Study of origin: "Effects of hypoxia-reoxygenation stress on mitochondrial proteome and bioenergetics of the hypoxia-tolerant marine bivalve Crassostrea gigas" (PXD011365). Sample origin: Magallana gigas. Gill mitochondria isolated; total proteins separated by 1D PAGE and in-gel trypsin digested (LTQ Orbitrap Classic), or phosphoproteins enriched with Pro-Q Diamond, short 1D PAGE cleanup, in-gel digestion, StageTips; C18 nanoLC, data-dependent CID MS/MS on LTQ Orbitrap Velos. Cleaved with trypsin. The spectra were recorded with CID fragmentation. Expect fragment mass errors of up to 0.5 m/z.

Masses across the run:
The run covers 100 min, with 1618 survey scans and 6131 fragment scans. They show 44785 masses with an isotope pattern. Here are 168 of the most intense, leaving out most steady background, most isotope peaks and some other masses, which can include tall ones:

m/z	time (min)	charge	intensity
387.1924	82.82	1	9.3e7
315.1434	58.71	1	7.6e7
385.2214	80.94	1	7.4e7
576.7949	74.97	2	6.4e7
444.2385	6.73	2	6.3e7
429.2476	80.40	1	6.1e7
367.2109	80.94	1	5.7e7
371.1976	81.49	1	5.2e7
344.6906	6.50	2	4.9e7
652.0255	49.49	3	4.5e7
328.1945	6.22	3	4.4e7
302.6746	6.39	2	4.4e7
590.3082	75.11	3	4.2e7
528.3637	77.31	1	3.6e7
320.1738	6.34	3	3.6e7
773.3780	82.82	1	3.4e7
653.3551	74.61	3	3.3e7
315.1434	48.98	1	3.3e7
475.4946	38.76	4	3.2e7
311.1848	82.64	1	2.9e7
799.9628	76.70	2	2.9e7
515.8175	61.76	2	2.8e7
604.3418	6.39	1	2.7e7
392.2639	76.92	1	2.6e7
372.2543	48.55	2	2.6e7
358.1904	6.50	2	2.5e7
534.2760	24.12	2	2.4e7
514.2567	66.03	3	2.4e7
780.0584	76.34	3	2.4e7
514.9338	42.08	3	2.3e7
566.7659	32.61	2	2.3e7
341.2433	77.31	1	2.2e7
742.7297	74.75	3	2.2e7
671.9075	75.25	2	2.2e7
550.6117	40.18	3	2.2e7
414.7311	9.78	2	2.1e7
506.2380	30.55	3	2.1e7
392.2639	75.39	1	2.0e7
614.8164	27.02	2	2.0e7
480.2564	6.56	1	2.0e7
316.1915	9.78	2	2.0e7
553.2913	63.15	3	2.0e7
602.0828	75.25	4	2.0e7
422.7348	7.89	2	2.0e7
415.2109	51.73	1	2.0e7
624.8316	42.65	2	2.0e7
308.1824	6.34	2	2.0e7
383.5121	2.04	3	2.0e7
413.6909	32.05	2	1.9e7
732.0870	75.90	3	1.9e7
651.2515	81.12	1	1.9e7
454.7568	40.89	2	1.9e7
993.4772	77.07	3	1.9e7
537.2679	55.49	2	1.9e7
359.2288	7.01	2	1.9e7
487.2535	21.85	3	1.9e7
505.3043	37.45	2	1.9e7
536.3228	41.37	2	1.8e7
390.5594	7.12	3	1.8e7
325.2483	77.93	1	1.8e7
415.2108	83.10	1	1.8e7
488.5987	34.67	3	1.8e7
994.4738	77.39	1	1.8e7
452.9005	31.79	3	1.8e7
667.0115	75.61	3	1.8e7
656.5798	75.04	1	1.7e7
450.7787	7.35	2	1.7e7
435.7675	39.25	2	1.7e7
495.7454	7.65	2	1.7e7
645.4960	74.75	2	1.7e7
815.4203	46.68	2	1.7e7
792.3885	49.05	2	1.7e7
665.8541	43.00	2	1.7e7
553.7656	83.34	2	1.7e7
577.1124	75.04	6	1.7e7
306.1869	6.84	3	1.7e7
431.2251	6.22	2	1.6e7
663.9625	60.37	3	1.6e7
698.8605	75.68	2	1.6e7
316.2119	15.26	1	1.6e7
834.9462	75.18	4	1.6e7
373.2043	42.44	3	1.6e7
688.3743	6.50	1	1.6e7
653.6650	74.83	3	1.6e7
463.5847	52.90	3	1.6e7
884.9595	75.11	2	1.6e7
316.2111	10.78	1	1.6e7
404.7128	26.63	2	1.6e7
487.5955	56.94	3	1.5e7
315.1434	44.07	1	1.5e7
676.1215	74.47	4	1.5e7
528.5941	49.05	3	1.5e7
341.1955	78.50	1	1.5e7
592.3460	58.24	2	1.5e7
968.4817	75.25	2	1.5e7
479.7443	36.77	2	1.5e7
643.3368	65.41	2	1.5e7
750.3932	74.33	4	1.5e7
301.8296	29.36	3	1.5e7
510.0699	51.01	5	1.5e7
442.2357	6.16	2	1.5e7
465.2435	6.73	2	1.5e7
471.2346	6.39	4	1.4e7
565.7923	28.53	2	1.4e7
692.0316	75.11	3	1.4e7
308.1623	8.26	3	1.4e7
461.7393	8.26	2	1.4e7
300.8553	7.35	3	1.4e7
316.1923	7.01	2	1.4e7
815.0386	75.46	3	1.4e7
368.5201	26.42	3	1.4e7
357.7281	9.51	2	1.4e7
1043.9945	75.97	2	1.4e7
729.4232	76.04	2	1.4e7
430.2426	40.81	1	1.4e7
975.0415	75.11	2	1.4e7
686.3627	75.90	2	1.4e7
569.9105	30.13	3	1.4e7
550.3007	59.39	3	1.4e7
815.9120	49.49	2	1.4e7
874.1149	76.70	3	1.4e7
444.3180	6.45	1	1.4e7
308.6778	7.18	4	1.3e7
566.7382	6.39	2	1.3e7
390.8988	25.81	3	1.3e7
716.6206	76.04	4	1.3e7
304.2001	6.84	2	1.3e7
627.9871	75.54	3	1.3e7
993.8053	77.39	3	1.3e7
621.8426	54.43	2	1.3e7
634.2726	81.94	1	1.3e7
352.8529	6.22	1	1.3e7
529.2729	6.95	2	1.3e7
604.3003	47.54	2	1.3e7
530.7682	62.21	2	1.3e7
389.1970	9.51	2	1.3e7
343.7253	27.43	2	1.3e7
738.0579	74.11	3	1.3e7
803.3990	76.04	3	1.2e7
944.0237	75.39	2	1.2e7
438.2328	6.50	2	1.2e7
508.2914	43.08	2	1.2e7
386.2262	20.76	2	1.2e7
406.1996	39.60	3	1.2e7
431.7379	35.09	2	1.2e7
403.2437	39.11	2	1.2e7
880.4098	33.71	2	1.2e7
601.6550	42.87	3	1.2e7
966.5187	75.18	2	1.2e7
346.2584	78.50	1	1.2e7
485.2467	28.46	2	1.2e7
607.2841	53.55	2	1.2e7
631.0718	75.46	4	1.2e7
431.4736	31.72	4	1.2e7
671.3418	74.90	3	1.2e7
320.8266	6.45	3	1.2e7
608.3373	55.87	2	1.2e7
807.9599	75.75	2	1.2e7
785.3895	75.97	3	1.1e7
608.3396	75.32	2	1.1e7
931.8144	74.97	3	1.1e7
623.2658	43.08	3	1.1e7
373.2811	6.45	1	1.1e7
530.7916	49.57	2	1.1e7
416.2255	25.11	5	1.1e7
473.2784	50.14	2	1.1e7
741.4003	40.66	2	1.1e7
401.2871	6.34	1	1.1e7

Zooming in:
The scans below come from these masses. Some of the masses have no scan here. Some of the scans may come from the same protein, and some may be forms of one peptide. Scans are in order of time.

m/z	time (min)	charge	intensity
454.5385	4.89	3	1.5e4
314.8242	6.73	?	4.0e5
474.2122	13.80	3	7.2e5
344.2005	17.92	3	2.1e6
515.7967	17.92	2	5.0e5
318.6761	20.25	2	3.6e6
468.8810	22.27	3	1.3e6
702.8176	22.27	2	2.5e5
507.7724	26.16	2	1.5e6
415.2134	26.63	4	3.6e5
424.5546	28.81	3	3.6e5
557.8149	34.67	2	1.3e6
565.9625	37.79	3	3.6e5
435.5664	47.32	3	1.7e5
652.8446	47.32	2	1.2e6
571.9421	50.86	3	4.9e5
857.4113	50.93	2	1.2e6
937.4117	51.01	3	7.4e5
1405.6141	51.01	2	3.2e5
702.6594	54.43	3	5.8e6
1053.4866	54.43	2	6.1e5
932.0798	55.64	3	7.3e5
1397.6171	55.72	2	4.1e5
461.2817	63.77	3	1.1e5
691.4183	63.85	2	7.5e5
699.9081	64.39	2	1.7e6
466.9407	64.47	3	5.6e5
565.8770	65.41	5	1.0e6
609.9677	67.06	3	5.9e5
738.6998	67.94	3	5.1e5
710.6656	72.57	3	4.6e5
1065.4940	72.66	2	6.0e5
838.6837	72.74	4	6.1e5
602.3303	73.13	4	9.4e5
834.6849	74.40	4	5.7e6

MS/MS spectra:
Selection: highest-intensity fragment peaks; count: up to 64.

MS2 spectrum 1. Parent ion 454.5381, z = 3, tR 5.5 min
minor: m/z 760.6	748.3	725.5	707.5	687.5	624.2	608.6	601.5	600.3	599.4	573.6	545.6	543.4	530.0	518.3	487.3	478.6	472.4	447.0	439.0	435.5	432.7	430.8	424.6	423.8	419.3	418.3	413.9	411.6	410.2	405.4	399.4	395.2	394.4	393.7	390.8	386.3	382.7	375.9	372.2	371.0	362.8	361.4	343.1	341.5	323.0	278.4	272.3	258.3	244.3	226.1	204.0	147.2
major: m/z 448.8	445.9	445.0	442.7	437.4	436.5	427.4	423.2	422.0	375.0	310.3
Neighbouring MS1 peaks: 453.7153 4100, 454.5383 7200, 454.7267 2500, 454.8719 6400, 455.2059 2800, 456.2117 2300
Candidate: ESGDKPETM[Oxidation]SHK, probability 0.95
Annotated peaks: y1 (147.2), y5^2+ (310.3), y3 or b4-H2O (371.0), y6^2+ (375.0), y7^2+ or b8^2+ (423.2), precursor-H2O^3+ (448.8), y8^2+ or b9-H2O^2+ (487.3), y4 (518.3), y6 (748.3)

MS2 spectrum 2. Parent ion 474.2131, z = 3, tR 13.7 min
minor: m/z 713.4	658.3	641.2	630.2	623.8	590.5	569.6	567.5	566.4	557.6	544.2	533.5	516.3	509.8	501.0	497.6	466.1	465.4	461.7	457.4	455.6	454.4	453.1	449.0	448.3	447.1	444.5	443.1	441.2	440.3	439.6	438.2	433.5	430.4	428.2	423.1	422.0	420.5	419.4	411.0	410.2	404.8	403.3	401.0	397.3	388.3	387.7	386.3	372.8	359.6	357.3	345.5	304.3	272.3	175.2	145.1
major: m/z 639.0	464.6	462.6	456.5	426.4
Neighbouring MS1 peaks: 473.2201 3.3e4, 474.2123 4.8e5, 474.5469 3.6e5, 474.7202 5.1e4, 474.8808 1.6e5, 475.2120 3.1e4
Candidate: GSPNHQSM[Oxidation]YLDR, probability 0.99
Annotated peaks: y1 (175.2), y3 (403.3), y10^3+ (426.4), b8^2+ (428.2), y7-NH3^2+ (456.5), y7^2+ (464.6), y8^2+ (533.5), y9^2+ (590.5), y10^2+ (639.0)

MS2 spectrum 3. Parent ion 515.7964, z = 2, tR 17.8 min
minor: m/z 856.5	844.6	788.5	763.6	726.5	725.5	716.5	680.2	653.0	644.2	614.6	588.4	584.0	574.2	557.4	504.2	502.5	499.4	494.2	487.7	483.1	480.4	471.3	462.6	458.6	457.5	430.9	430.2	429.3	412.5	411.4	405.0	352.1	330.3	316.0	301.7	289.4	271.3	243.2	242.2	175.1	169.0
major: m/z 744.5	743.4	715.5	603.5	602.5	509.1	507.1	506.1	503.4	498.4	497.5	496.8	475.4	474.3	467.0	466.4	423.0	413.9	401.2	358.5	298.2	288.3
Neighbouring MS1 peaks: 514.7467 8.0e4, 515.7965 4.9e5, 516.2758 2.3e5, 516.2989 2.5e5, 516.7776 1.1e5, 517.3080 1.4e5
Candidate: VSELKGEIR, probability 0.99
Annotated peaks: y1 (175.1), y2-NH3 (271.3), y2 (288.3), b3-H2O (298.2), y5^2+ (301.7), y6^2+ (358.5), b4-H2O (411.4), y7^2+ (423.0), b4 (429.3), y8^2+ (466.4), y4 (474.3), y4 M+1 (475.4), precursor-H2O^2+ (507.1), b5 (557.4), y5 (602.5), y5 M+1 (603.5), y6 (715.5), y6 M+1 (716.5), b7-H2O (725.5), b7 (743.4), b7 M+1 (744.5), y7 (844.6), b8 (856.5)

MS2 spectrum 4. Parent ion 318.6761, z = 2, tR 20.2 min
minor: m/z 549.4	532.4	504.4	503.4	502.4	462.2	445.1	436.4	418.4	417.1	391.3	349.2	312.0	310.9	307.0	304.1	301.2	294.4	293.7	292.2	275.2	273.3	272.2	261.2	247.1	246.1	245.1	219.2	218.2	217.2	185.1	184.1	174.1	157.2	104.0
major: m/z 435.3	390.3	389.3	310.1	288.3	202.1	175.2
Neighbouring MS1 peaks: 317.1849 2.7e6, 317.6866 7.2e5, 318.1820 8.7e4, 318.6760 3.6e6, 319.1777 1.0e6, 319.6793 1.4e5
Candidate: no peptide assigned

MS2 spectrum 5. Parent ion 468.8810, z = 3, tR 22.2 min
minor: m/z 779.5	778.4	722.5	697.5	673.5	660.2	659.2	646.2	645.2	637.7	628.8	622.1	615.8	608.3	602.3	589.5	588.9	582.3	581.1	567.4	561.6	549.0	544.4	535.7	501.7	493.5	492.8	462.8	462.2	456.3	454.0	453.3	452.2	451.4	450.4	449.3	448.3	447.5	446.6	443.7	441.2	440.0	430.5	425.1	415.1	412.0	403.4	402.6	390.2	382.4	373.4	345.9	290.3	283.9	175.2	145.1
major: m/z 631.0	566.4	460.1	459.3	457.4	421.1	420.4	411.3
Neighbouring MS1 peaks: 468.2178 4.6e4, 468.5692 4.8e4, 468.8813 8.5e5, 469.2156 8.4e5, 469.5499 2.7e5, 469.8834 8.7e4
Compared with scan 2, the neutral mass is about 16.00 Da lighter. Recurring here: that scan's y1 and y3. Shifted by that mass, divided by the ion's charge: scan 2's b8^2+ to 420.4, y10^2+ to 631.0, y10^3+ to 421.1.
Candidate: GSPNHQSMYLDR, probability 0.99
Annotated peaks: b2 (145.1), y1 (175.2), y2 (290.3), y3 (403.4), b8-H2O^2+ (411.3), y10-H2O^3+ (415.1), b8^2+ (420.4), y10^3+ (421.1), y4 (566.4), y4 M+1 (567.4), y10-H2O^2+ (622.1), y10^2+ (631.0), y5 (697.5)

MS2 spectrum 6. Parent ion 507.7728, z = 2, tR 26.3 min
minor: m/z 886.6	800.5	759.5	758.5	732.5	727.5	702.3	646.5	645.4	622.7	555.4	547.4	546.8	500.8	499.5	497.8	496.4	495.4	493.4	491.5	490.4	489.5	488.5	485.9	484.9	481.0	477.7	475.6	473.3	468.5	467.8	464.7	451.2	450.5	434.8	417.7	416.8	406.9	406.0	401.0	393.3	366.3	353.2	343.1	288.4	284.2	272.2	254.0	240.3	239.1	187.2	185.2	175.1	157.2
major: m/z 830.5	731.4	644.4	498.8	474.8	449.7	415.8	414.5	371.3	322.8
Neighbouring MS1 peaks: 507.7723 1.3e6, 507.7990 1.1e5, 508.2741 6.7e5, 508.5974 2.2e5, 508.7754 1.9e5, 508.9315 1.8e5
Candidate: LAVSPPGM[Oxidation]AR, probability 0.99
Annotated peaks: y1 (175.1), b2 (185.2), b3 (284.2), y6^2+ (322.8), b4-H2O (353.2), y7^2+ (366.3), b4 (371.3), y3 (393.3), y8^2+ (415.8), precursor-H2O^2+ (498.8), y5 or b6-H2O (547.4), y6 (644.4), y6 M+1 (645.4), y7 (731.4), y7 M+1 (732.5), y8 (830.5)

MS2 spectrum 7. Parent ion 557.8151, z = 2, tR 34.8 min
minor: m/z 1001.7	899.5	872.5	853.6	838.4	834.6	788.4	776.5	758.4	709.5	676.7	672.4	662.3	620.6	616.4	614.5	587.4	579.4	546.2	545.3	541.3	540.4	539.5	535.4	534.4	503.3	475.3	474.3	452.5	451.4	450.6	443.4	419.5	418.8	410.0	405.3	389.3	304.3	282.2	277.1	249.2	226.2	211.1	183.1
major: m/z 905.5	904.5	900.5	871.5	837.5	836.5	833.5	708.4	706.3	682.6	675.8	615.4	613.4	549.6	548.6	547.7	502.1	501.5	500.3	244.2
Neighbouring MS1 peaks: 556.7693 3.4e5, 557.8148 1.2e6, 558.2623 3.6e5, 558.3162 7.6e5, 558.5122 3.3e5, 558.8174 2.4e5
Candidate: LPAGYLGAQPK, probability 0.99
Annotated peaks: a2 (183.1), b2 (211.1), y2-H2O (226.2), y2 (244.2), b3 (282.2), y4 (443.4), a5 (474.3), y5 (500.3), y10^2+ (501.5), precursor-H2O^2+ (548.6), a6 (587.4), y6 (613.4), y6 M+1 (614.5), b6 (615.4), b6 M+1 (616.4), b7 (672.4), y7 (776.5), y8 (833.5), y8 M+1 (834.6), b9-H2O (853.6), b9 (871.5), b9 M+1 (872.5), y9 (904.5), y9 M+1 (905.5), y10 (1001.7)

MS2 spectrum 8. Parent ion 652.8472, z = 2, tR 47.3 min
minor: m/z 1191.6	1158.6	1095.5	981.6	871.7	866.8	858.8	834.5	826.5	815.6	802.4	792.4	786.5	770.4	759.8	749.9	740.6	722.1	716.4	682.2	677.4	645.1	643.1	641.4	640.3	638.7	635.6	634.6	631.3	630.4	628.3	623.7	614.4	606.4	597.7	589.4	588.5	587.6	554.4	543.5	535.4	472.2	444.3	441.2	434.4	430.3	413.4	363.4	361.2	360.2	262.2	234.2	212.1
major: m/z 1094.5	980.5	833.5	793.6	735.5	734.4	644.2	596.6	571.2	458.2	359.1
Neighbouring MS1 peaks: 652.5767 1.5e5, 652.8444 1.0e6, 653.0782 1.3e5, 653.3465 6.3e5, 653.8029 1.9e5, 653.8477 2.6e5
Candidate: IPNFVGAATASEK, probability 0.99
Annotated peaks: y3 (363.4), y4 (434.4), a4 (444.3), b4 (472.2), y5 (535.4), a5 (543.5), b5-NH3 (554.4), b5 (571.2), y12^2+ (596.6), y6 (606.4), b6 (628.3), precursor-H2O^2+ (644.2), y7 (677.4), y8-H2O (716.4), y8 (734.4), y8 M+1 (735.5), b8 (770.4), y9-H2O (815.6), y9 (833.5), y9 M+1 (834.5), y10 (980.5), y10 M+1 (981.6), y11 (1094.5), y11 M+1 (1095.5), b12 (1158.6), y12 (1191.6)

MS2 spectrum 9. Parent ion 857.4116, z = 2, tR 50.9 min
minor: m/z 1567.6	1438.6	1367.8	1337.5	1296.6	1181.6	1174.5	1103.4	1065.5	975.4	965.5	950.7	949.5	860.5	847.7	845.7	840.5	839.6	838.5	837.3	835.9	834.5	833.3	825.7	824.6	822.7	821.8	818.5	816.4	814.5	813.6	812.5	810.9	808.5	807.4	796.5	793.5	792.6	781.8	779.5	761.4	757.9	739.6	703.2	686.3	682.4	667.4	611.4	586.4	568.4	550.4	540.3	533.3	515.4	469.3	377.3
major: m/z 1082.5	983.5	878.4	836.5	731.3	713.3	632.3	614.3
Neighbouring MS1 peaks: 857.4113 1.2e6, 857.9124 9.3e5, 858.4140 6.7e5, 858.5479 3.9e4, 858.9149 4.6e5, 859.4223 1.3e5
Candidate: GAAM[Oxidation]ADVVFPGAAYTEK, probability 0.99
Annotated peaks: y3 (377.3), b6-H2O (515.4), b6 (533.3), y4 (540.3), y5 (611.4), b7-H2O (614.3), b7 (632.3), y6 (682.4), b8-H2O (713.3), b8 (731.3), y14^2+ (757.9), y15^2+ (793.5), y8-H2O (818.5), y8 (836.5), y8 M+1 (837.3), b9-H2O (860.5), b9 (878.4), y9-H2O (965.5), b10 (975.4), y9 (983.5), y10-NH3 (1065.5), y10 (1082.5), b12 (1103.4), b13 (1174.5), y11 (1181.6), y12 (1296.6), b14 (1337.5), y13 (1367.8), b15 (1438.6)

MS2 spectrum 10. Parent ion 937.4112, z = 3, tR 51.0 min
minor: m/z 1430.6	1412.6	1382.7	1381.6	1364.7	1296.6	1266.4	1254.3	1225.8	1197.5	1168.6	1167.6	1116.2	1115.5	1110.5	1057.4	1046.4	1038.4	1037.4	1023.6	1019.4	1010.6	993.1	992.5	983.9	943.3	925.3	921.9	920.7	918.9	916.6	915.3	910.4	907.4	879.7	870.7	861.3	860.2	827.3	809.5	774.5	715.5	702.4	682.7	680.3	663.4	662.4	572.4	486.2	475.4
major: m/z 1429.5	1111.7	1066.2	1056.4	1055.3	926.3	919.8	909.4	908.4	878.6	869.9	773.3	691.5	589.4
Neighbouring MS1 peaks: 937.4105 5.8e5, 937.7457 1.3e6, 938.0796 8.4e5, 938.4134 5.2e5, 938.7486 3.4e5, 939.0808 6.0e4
Candidate: NTSDYVM[Oxidation]VEPNYPSSSSYAINNGER, probability 0.99
Annotated peaks: y4 (475.4), y5 (589.4), b6 (680.3), y13^2+ (691.5), y6 (702.4), b12^2+ (715.5), y7 (773.3), b7 (827.3), y16-NH3^2+ or y16-H2O^2+ (869.9), y16^2+ (878.6), b8-H2O (908.4), b8-NH3 (909.4), b8-NH3 M+1 (910.4), b8 (926.3), y18^2+ (992.5), b18^2+ (1019.4), y9 (1023.6), b9-H2O (1037.4), b9 or b19^2+ (1055.3), y19^2+ (1066.2), y10 (1110.5), b20^2+ (1111.7), y20^2+ (1115.5), y11 (1197.5), b11 (1266.4), y13 (1381.6), y13 M+1 (1382.7), b12 (1429.5), b12 M+1 (1430.6)

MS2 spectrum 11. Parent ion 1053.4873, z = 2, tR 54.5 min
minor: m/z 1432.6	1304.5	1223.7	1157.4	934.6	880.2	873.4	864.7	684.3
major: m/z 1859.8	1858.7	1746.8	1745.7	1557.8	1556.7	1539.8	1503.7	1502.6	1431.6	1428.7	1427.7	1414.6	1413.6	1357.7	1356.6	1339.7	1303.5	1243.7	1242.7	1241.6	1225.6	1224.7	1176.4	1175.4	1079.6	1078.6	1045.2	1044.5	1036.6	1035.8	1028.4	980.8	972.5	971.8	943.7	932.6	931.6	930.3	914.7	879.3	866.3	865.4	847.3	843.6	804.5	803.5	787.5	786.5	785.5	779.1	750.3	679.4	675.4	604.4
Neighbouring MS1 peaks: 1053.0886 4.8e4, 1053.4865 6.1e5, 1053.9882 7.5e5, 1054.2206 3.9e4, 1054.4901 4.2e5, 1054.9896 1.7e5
Candidate: YGEAEEAN[Deamidated]YFKQANELTK, probability 0.99
Annotated peaks: y5 (604.4), y6 (675.4), b7 (750.3), y13^2+ (779.1), y7-H2O (785.5), y7-NH3 (786.5), y7-NH3 M+1 (787.5), y7 (803.5), y7 M+1 (804.5), y14^2+ (843.6), b8-H2O (847.3), b8 (865.4), b8 M+1 (866.3), b15^2+ (873.4), y15^2+ (879.3), y8 (931.6), y8 M+1 (932.6), y16^2+ (943.7), b9 (1028.4), precursor-H2O^2+ (1044.5), y9 (1078.6), y9 M+1 (1079.6), b10-H2O (1157.4), b10 (1175.4), b10 M+1 (1176.4), y10 (1241.6), y10 M+1 (1242.7), b11 (1303.5), b11 M+1 (1304.5), y11-NH3 (1339.7), y11 (1356.6), y11 M+1 (1357.7), b12-H2O (1413.6), y12 (1427.7), y12 M+1 (1428.7), b12 (1431.6), b12 M+1 (1432.6), b13 (1502.6), b13 M+1 (1503.7), y13-NH3 (1539.8), y13 (1556.7), y13 M+1 (1557.8), b15 (1745.7), b15 M+1 (1746.8), b16 (1858.7), b16 M+1 (1859.8)

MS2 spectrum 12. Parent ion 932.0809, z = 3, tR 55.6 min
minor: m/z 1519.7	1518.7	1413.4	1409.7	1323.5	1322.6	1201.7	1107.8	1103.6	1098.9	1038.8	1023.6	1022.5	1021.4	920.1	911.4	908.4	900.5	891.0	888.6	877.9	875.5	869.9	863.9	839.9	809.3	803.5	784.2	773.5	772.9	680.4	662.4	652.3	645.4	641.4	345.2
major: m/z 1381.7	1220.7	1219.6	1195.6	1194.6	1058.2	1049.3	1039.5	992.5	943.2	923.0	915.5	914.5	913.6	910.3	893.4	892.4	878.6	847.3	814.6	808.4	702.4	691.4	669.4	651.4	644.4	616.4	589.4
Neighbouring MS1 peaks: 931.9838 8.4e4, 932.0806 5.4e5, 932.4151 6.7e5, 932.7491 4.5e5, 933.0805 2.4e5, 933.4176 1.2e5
Compared with scan 10, the neutral mass is about 15.99 Da lighter. The peaks in common include that scan's b6, y5, y6, y7, y13, y13^2+, y16^2+ and y18^2+. Moved by the same mass, divided by the ion's charge: that scan's b8 to 910.3, b20^2+ to 1103.6, y19^2+ to 1058.2, y20^2+ to 1107.8.
Candidate: NTSDYVMVEPNYPSSSSYAINNGER, probability 0.90
Annotated peaks: y5 (589.4), b6-H2O (662.4), b6 (680.4), y13^2+ (691.4), y6 (702.4), y14^2+ (772.9), y7 (773.5), y16^2+ (878.6), b8-H2O (892.4), b8-NH3 (893.4), b8 (910.3), b8 M+1 (911.4), y17^2+ (943.2), y18^2+ (992.5), b9-H2O (1021.4), b9-NH3 (1022.5), b9 (1039.5), y19^2+ (1058.2), b20^2+ (1103.6), y20^2+ (1107.8), y13 (1381.7)

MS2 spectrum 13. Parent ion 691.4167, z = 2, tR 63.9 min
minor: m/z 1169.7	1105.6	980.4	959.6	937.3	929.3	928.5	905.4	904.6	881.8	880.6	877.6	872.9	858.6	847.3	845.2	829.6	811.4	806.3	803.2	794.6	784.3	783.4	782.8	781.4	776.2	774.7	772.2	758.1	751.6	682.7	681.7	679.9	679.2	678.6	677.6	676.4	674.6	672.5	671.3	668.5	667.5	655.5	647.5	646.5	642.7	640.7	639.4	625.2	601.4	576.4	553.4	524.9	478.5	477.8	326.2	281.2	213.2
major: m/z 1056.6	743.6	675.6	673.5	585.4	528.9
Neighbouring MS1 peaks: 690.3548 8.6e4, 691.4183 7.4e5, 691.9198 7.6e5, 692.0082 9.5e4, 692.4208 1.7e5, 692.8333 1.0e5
Candidate: IVIPTDPSLSVLK, probability 0.90
Annotated peaks: b2 (213.2), b3 (326.2), y10^2+ (528.9), y11^2+ (585.4), b6 (639.4), y6 (646.5), y6 M+1 (647.5), precursor-H2O^2+ (682.7), y7 (743.6), y8 (858.6), y9 (959.6), y10 (1056.6), y11 (1169.7)

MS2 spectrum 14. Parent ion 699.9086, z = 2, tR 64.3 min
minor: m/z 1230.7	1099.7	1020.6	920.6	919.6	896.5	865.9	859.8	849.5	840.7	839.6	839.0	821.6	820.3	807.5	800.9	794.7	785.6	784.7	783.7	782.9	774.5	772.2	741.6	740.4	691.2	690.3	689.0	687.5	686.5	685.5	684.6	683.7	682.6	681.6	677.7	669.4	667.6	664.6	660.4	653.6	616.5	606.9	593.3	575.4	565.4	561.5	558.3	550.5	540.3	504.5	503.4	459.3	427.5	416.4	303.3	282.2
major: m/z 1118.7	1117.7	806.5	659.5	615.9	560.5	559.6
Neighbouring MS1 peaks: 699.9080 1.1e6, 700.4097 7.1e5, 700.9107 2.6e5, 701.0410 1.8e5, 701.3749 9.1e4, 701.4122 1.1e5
Candidate: APIPTLFVGSIQR, probability 0.99
Annotated peaks: b3 (282.2), y4 (503.4), y4 M+1 (504.5), y10^2+ (559.6), b6-H2O (575.4), b6 (593.3), y11^2+ (615.9), y6 (659.5), y6 M+1 (660.4), y12^2+ (664.6), precursor-H2O^2+ (691.2), b7 (740.4), y7 (806.5), y7 M+1 (807.5), b8-H2O (821.6), b8 (839.6), b8 M+1 (840.7), b9 (896.5), y8 (919.6), y8 M+1 (920.6), y9 (1020.6), y10 (1117.7), y10 M+1 (1118.7), y11 (1230.7)

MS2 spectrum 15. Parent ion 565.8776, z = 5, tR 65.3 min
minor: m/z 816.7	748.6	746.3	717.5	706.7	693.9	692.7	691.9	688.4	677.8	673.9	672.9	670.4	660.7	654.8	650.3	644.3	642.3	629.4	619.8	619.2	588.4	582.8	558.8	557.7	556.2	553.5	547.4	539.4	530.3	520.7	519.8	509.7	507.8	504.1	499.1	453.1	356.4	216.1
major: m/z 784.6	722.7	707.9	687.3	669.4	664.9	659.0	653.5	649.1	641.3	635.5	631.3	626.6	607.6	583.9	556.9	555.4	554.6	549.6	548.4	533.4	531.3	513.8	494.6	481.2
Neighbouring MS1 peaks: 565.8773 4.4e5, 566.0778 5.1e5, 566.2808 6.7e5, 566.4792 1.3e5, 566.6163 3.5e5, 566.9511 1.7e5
Candidate: unassigned

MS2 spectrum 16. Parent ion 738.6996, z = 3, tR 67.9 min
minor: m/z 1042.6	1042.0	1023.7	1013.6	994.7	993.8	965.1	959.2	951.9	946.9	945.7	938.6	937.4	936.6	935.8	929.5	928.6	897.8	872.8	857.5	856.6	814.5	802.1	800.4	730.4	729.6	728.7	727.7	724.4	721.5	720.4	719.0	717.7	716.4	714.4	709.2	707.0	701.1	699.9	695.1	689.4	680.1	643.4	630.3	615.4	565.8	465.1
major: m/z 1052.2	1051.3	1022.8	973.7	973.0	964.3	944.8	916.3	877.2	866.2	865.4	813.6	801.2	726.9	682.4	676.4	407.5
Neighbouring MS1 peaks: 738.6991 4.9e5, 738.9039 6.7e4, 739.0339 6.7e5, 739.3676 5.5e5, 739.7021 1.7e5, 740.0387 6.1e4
Candidate: IGVGGTELEVEAMDPTGHVFR, probability 0.99
Annotated peaks: y7^2+ (407.5), y10^2+ (565.8), y5 (615.4), y19^3+ (682.4), y6 (716.4), y14^2+ (801.2), y7 (813.6), y7 M+1 (814.5), y15^2+ (865.4), y16^2+ (916.3), y8 (928.6), y8 M+1 (929.5), y17^2+ (944.8), y18^2+ (973.0), y19^2+ (1022.8), y20^2+ (1051.3)

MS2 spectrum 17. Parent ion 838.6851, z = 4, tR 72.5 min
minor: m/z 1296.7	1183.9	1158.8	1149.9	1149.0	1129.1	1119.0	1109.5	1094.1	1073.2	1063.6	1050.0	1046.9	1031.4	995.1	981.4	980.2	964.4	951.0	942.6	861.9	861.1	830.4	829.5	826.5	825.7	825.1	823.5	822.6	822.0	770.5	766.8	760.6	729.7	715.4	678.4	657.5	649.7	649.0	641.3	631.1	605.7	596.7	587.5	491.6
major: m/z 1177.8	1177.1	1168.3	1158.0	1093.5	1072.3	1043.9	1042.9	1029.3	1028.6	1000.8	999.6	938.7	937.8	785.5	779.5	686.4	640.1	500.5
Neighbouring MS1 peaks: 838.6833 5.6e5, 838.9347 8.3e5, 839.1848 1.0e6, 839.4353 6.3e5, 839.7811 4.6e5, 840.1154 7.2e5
Candidate: TIKGQLETQPLSPPLQKLEDFYM[Oxidation]TDSISR, probability 0.90
Annotated peaks: b9^2+ (500.5), b12-H2O^2+ (640.1), y6 (678.4), y17^3+ (686.4), b7 (770.5), y20^3+ (785.5), y16^2+ (980.2), b9 (999.6), b9 M+1 (1000.8), y17^2+ (1028.6), y27^3+ (1046.9), y18^2+ (1072.3), y20-H2O^2+ (1168.3), y20^2+ (1177.1), b12 (1296.7)

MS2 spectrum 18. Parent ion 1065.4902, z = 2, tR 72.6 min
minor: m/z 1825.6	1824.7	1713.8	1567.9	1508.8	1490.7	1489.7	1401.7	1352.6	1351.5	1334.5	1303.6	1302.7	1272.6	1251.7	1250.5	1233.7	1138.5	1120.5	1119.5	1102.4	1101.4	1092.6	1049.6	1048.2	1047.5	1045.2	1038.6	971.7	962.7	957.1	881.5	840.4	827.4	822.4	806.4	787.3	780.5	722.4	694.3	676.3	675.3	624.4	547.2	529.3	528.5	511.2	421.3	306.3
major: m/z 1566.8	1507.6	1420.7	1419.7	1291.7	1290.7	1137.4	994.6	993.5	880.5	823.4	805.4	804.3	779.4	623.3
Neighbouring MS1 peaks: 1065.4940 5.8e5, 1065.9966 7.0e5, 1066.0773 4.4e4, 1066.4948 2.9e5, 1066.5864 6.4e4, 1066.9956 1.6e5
Candidate: STGGNFFEPTVLTGVSDDMR, probability 0.99
Annotated peaks: y2 (306.3), y3 (421.3), b6-NH3 (547.2), y5 (623.3), y5 M+1 (624.4), b7-NH3 (694.3), y6 (722.4), y7 (779.4), y7 M+1 (780.5), b8-H2O (822.4), b8-NH3 (823.4), b8 (840.4), y8 (880.5), y8 M+1 (881.5), y18^2+ (971.7), y9 (993.5), y9 M+1 (994.6), b10 (1038.6), y10 (1092.6), b11-H2O (1119.5), b11-NH3 (1120.5), b11 (1137.4), b11 M+1 (1138.5), b12-NH3 (1233.7), b12 (1250.5), b12 M+1 (1251.7), y12-H2O (1272.6), y12 (1290.7), y12 M+1 (1291.7), b13-NH3 (1334.5), b13 (1351.5), b13 M+1 (1352.6), y13-H2O (1401.7), y13 (1419.7), y13 M+1 (1420.7), b15-H2O (1489.7), b15-NH3 (1490.7), b15 (1507.6), y14 (1566.8), y14 M+1 (1567.9), y15 (1713.8), b18 (1824.7), b18 M+1 (1825.6)

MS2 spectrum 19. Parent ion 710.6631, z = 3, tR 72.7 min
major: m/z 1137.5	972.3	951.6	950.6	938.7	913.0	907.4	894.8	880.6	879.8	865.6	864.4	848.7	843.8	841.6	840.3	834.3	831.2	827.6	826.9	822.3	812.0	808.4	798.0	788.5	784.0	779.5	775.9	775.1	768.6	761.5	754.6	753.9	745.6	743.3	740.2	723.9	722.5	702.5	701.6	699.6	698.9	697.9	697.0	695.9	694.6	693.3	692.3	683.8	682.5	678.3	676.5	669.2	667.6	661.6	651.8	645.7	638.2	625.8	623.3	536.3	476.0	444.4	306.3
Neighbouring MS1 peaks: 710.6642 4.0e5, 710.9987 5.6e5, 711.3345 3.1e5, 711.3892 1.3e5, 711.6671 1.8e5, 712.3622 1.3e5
The same neutral mass as scan 18, in a different charge state and at about the same time. Recurring here: scan 18's b8, b11, y2, y5, y6 and y7.
Candidate: STGGNFFEPTVLTGVSDDMR, probability 0.90
Annotated peaks: y2 (306.3), y4 (536.3), y5 (623.3), b12^2+ (625.8), y12^2+ (645.7), b13-H2O^2+ (667.6), b13^2+ (676.5), b14-H2O^2+ (695.9), y6 (722.5), b15-H2O^2+ (745.6), b15^2+ (754.6), y7-H2O (761.5), y7 (779.5), y14^2+ (784.0), b16^2+ (798.0), b8-H2O (822.3), b8 (840.3), b18^2+ (913.0), b11 (1137.5)

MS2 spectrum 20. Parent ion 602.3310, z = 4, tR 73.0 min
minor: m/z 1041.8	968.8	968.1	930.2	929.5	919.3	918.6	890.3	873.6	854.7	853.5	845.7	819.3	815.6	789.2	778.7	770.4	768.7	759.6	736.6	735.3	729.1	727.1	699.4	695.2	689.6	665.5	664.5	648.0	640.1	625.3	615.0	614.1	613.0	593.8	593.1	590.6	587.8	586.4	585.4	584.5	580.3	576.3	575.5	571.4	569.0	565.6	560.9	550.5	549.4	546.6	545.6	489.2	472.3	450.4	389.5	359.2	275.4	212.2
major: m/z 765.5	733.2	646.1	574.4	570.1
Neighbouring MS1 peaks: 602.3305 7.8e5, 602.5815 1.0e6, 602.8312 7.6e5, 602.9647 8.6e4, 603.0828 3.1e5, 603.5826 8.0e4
Candidate: IPNFVGAATASEKLTELDVFKR, probability 0.99
Annotated peaks: y4^2+ (275.4), y6^2+ (389.5), y3 (450.4), y4 (549.4), y15^3+ (570.1), y17^3+ (613.0), y18^3+ (646.1), y5 (664.5), y5 M+1 (665.5), y11^2+ (689.6), y12^2+ (733.2), y21^3+ (765.5), y13^2+ (768.7), b16^2+ (815.6), y14^2+ (819.3), y15^2+ (854.7), y16^2+ (890.3), y17^2+ (918.6), b18^2+ (929.5), y18^2+ (968.1)

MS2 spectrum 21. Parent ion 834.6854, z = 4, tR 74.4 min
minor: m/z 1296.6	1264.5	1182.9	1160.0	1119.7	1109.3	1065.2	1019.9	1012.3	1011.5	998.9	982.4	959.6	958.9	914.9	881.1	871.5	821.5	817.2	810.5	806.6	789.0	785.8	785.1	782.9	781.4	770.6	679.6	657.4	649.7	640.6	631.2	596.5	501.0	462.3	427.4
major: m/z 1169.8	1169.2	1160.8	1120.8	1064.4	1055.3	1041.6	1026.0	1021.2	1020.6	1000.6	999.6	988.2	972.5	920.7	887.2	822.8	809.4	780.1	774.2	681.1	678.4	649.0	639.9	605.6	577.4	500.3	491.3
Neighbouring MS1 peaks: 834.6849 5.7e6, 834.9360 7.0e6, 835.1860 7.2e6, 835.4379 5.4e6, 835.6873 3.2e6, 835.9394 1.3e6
Compared with scan 17, this peptide measures about 16.00 Da lighter. Recurring here: scan 17's b7, b9, b12 and y6. Shifted by that mass, divided by the ion's charge: that scan's y17^2+ to 1020.6, y17^3+ to 681.1, y18^2+ to 1064.4, y20^2+ to 1169.2, y20^3+ to 780.1.
Candidate: TIKGQLETQPLSPPLQKLEDFYMTDSISR, probability 0.99
Annotated peaks: y4 (462.3), b9^2+ or a5 (500.3), y5 (577.4), b11^2+ (605.6), b12^2+ (649.0), y6 (678.4), y6 M+1 (679.6), y17^3+ (681.1), b7 (770.6), y20^3+ (780.1), y7 (809.4), y7 M+1 (810.5), y21^3+ (822.8), b8 (871.5), b23^3+ (887.2), b24^3+ (920.7), b25^3+ (958.9), y8 (972.5), b26^3+ (988.2), b9 (999.6), b9 M+1 (1000.6), y17-H2O^2+ (1011.5), y17^2+ (1020.6), y27^3+ (1041.6), y18^2+ (1064.4), b20^2+ (1109.3), y9 (1119.7), y19^2+ (1120.8), y20^2+ (1169.2), b21^2+ (1182.9), b22^2+ (1264.5), b12 (1296.6)

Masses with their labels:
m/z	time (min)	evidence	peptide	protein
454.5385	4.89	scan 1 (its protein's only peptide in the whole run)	ESGDKPETM[Oxidation]SHK	Minor histocompatibility antigen H13 (A0A8W8MIU7) (rests on one peptide)
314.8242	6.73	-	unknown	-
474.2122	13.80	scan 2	GSPNHQSM[Oxidation]YLDR	Uncharacterized protein (A0A8W8KZA3)
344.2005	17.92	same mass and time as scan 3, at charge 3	VSELKGEIR	Methenyltetrahydrofolate synthase domain-containing protein (K1QRL6)
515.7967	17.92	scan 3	VSELKGEIR	Methenyltetrahydrofolate synthase domain-containing protein (K1QRL6)
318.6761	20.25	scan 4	unknown	-
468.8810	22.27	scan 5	GSPNHQSMYLDR	Uncharacterized protein (A0A8W8KZA3)
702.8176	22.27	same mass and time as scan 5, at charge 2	GSPNHQSMYLDR	Uncharacterized protein (A0A8W8KZA3)
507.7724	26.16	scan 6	LAVSPPGM[Oxidation]AR	NADH-ubiquinone oxidoreductase 75 kDa subunit, mitochondrial (A0A8W8M7J7)
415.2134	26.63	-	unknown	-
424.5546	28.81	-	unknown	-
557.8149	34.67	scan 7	LPAGYLGAQPK	Transglutaminase-like domain-containing protein (A0A8W8ILL9)
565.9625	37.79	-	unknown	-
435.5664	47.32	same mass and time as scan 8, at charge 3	IPNFVGAATASEK	Methenyltetrahydrofolate synthase domain-containing protein (K1QRL6)
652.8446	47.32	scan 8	IPNFVGAATASEK	Methenyltetrahydrofolate synthase domain-containing protein (K1QRL6)
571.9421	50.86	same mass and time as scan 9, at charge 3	GAAM[Oxidation]ADVVFPGAAYTEK	NADH-ubiquinone oxidoreductase 75 kDa subunit, mitochondrial (A0A8W8M7J7)
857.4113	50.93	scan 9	GAAM[Oxidation]ADVVFPGAAYTEK	NADH-ubiquinone oxidoreductase 75 kDa subunit, mitochondrial (A0A8W8M7J7)
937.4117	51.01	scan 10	NTSDYVM[Oxidation]VEPNYPSSSSYAINNGER	Uncharacterized protein (A0A8W8KZA3)
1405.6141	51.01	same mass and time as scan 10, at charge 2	NTSDYVM[Oxidation]VEPNYPSSSSYAINNGER	Uncharacterized protein (A0A8W8KZA3)
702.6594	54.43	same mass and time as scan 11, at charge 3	YGEAEEAN[Deamidated]YFKQANELTK	NADH-ubiquinone oxidoreductase 75 kDa subunit, mitochondrial (A0A8W8M7J7)
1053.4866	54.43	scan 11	YGEAEEAN[Deamidated]YFKQANELTK	NADH-ubiquinone oxidoreductase 75 kDa subunit, mitochondrial (A0A8W8M7J7)
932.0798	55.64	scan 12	NTSDYVMVEPNYPSSSSYAINNGER	Uncharacterized protein (A0A8W8KZA3)
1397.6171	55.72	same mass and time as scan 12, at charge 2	NTSDYVMVEPNYPSSSSYAINNGER	Uncharacterized protein (A0A8W8KZA3)
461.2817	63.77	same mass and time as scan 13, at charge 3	IVIPTDPSLSVLK	Heat shock 70 kDa protein 12A (A0A8W8KRZ4)
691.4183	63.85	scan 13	IVIPTDPSLSVLK	Heat shock 70 kDa protein 12A (A0A8W8KRZ4)
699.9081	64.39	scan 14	APIPTLFVGSIQR	Methenyltetrahydrofolate synthase domain-containing protein (K1QRL6)
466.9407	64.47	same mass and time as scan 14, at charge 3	APIPTLFVGSIQR	Methenyltetrahydrofolate synthase domain-containing protein (K1QRL6)
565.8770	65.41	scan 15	unknown	-
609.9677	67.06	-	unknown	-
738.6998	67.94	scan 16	IGVGGTELEVEAMDPTGHVFR	Heat shock 70 kDa protein 12A (A0A8W8KRZ4)
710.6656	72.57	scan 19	STGGNFFEPTVLTGVSDDMR	Succinate-semialdehyde dehydrogenase, mitochondrial (K1PV02)
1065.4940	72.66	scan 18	STGGNFFEPTVLTGVSDDMR	Succinate-semialdehyde dehydrogenase, mitochondrial (K1PV02)
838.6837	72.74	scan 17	TIKGQLETQPLSPPLQKLEDFYM[Oxidation]TDSISR	NADH-ubiquinone oxidoreductase 75 kDa subunit, mitochondrial (A0A8W8M7J7)
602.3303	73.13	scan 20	IPNFVGAATASEKLTELDVFKR	Methenyltetrahydrofolate synthase domain-containing protein (K1QRL6)
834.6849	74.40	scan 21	TIKGQLETQPLSPPLQKLEDFYMTDSISR	NADH-ubiquinone oxidoreductase 75 kDa subunit, mitochondrial (A0A8W8M7J7)

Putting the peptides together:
- Scans 2, 5, 10 and 12: 2 peptides of Uncharacterized protein (A0A8W8KZA3, Magallana gigas). These scans cover residues 49-73 and 414-425 of its 440 residues.
- Scans 3, 8, 14 and 20: 4 peptides of Methenyltetrahydrofolate synthase domain-containing protein (CGI_10014726, K1QRL6, Magallana gigas). These scans cover residues 49-70, 426-438 and 442-450 of its 522 residues.
- Scans 6, 9, 11, 17 and 21: 4 peptides of NADH-ubiquinone oxidoreductase 75 kDa subunit, mitochondrial (A0A8W8M7J7, Magallana gigas). These scans cover residues 582-598, 614-623 and 662-708 of its 729 residues.
- Scans 13 and 16: 2 peptides of Heat shock 70 kDa protein 12A (A0A8W8KRZ4, Magallana gigas). These scans cover residues 524-536 and 663-683 of its 690 residues.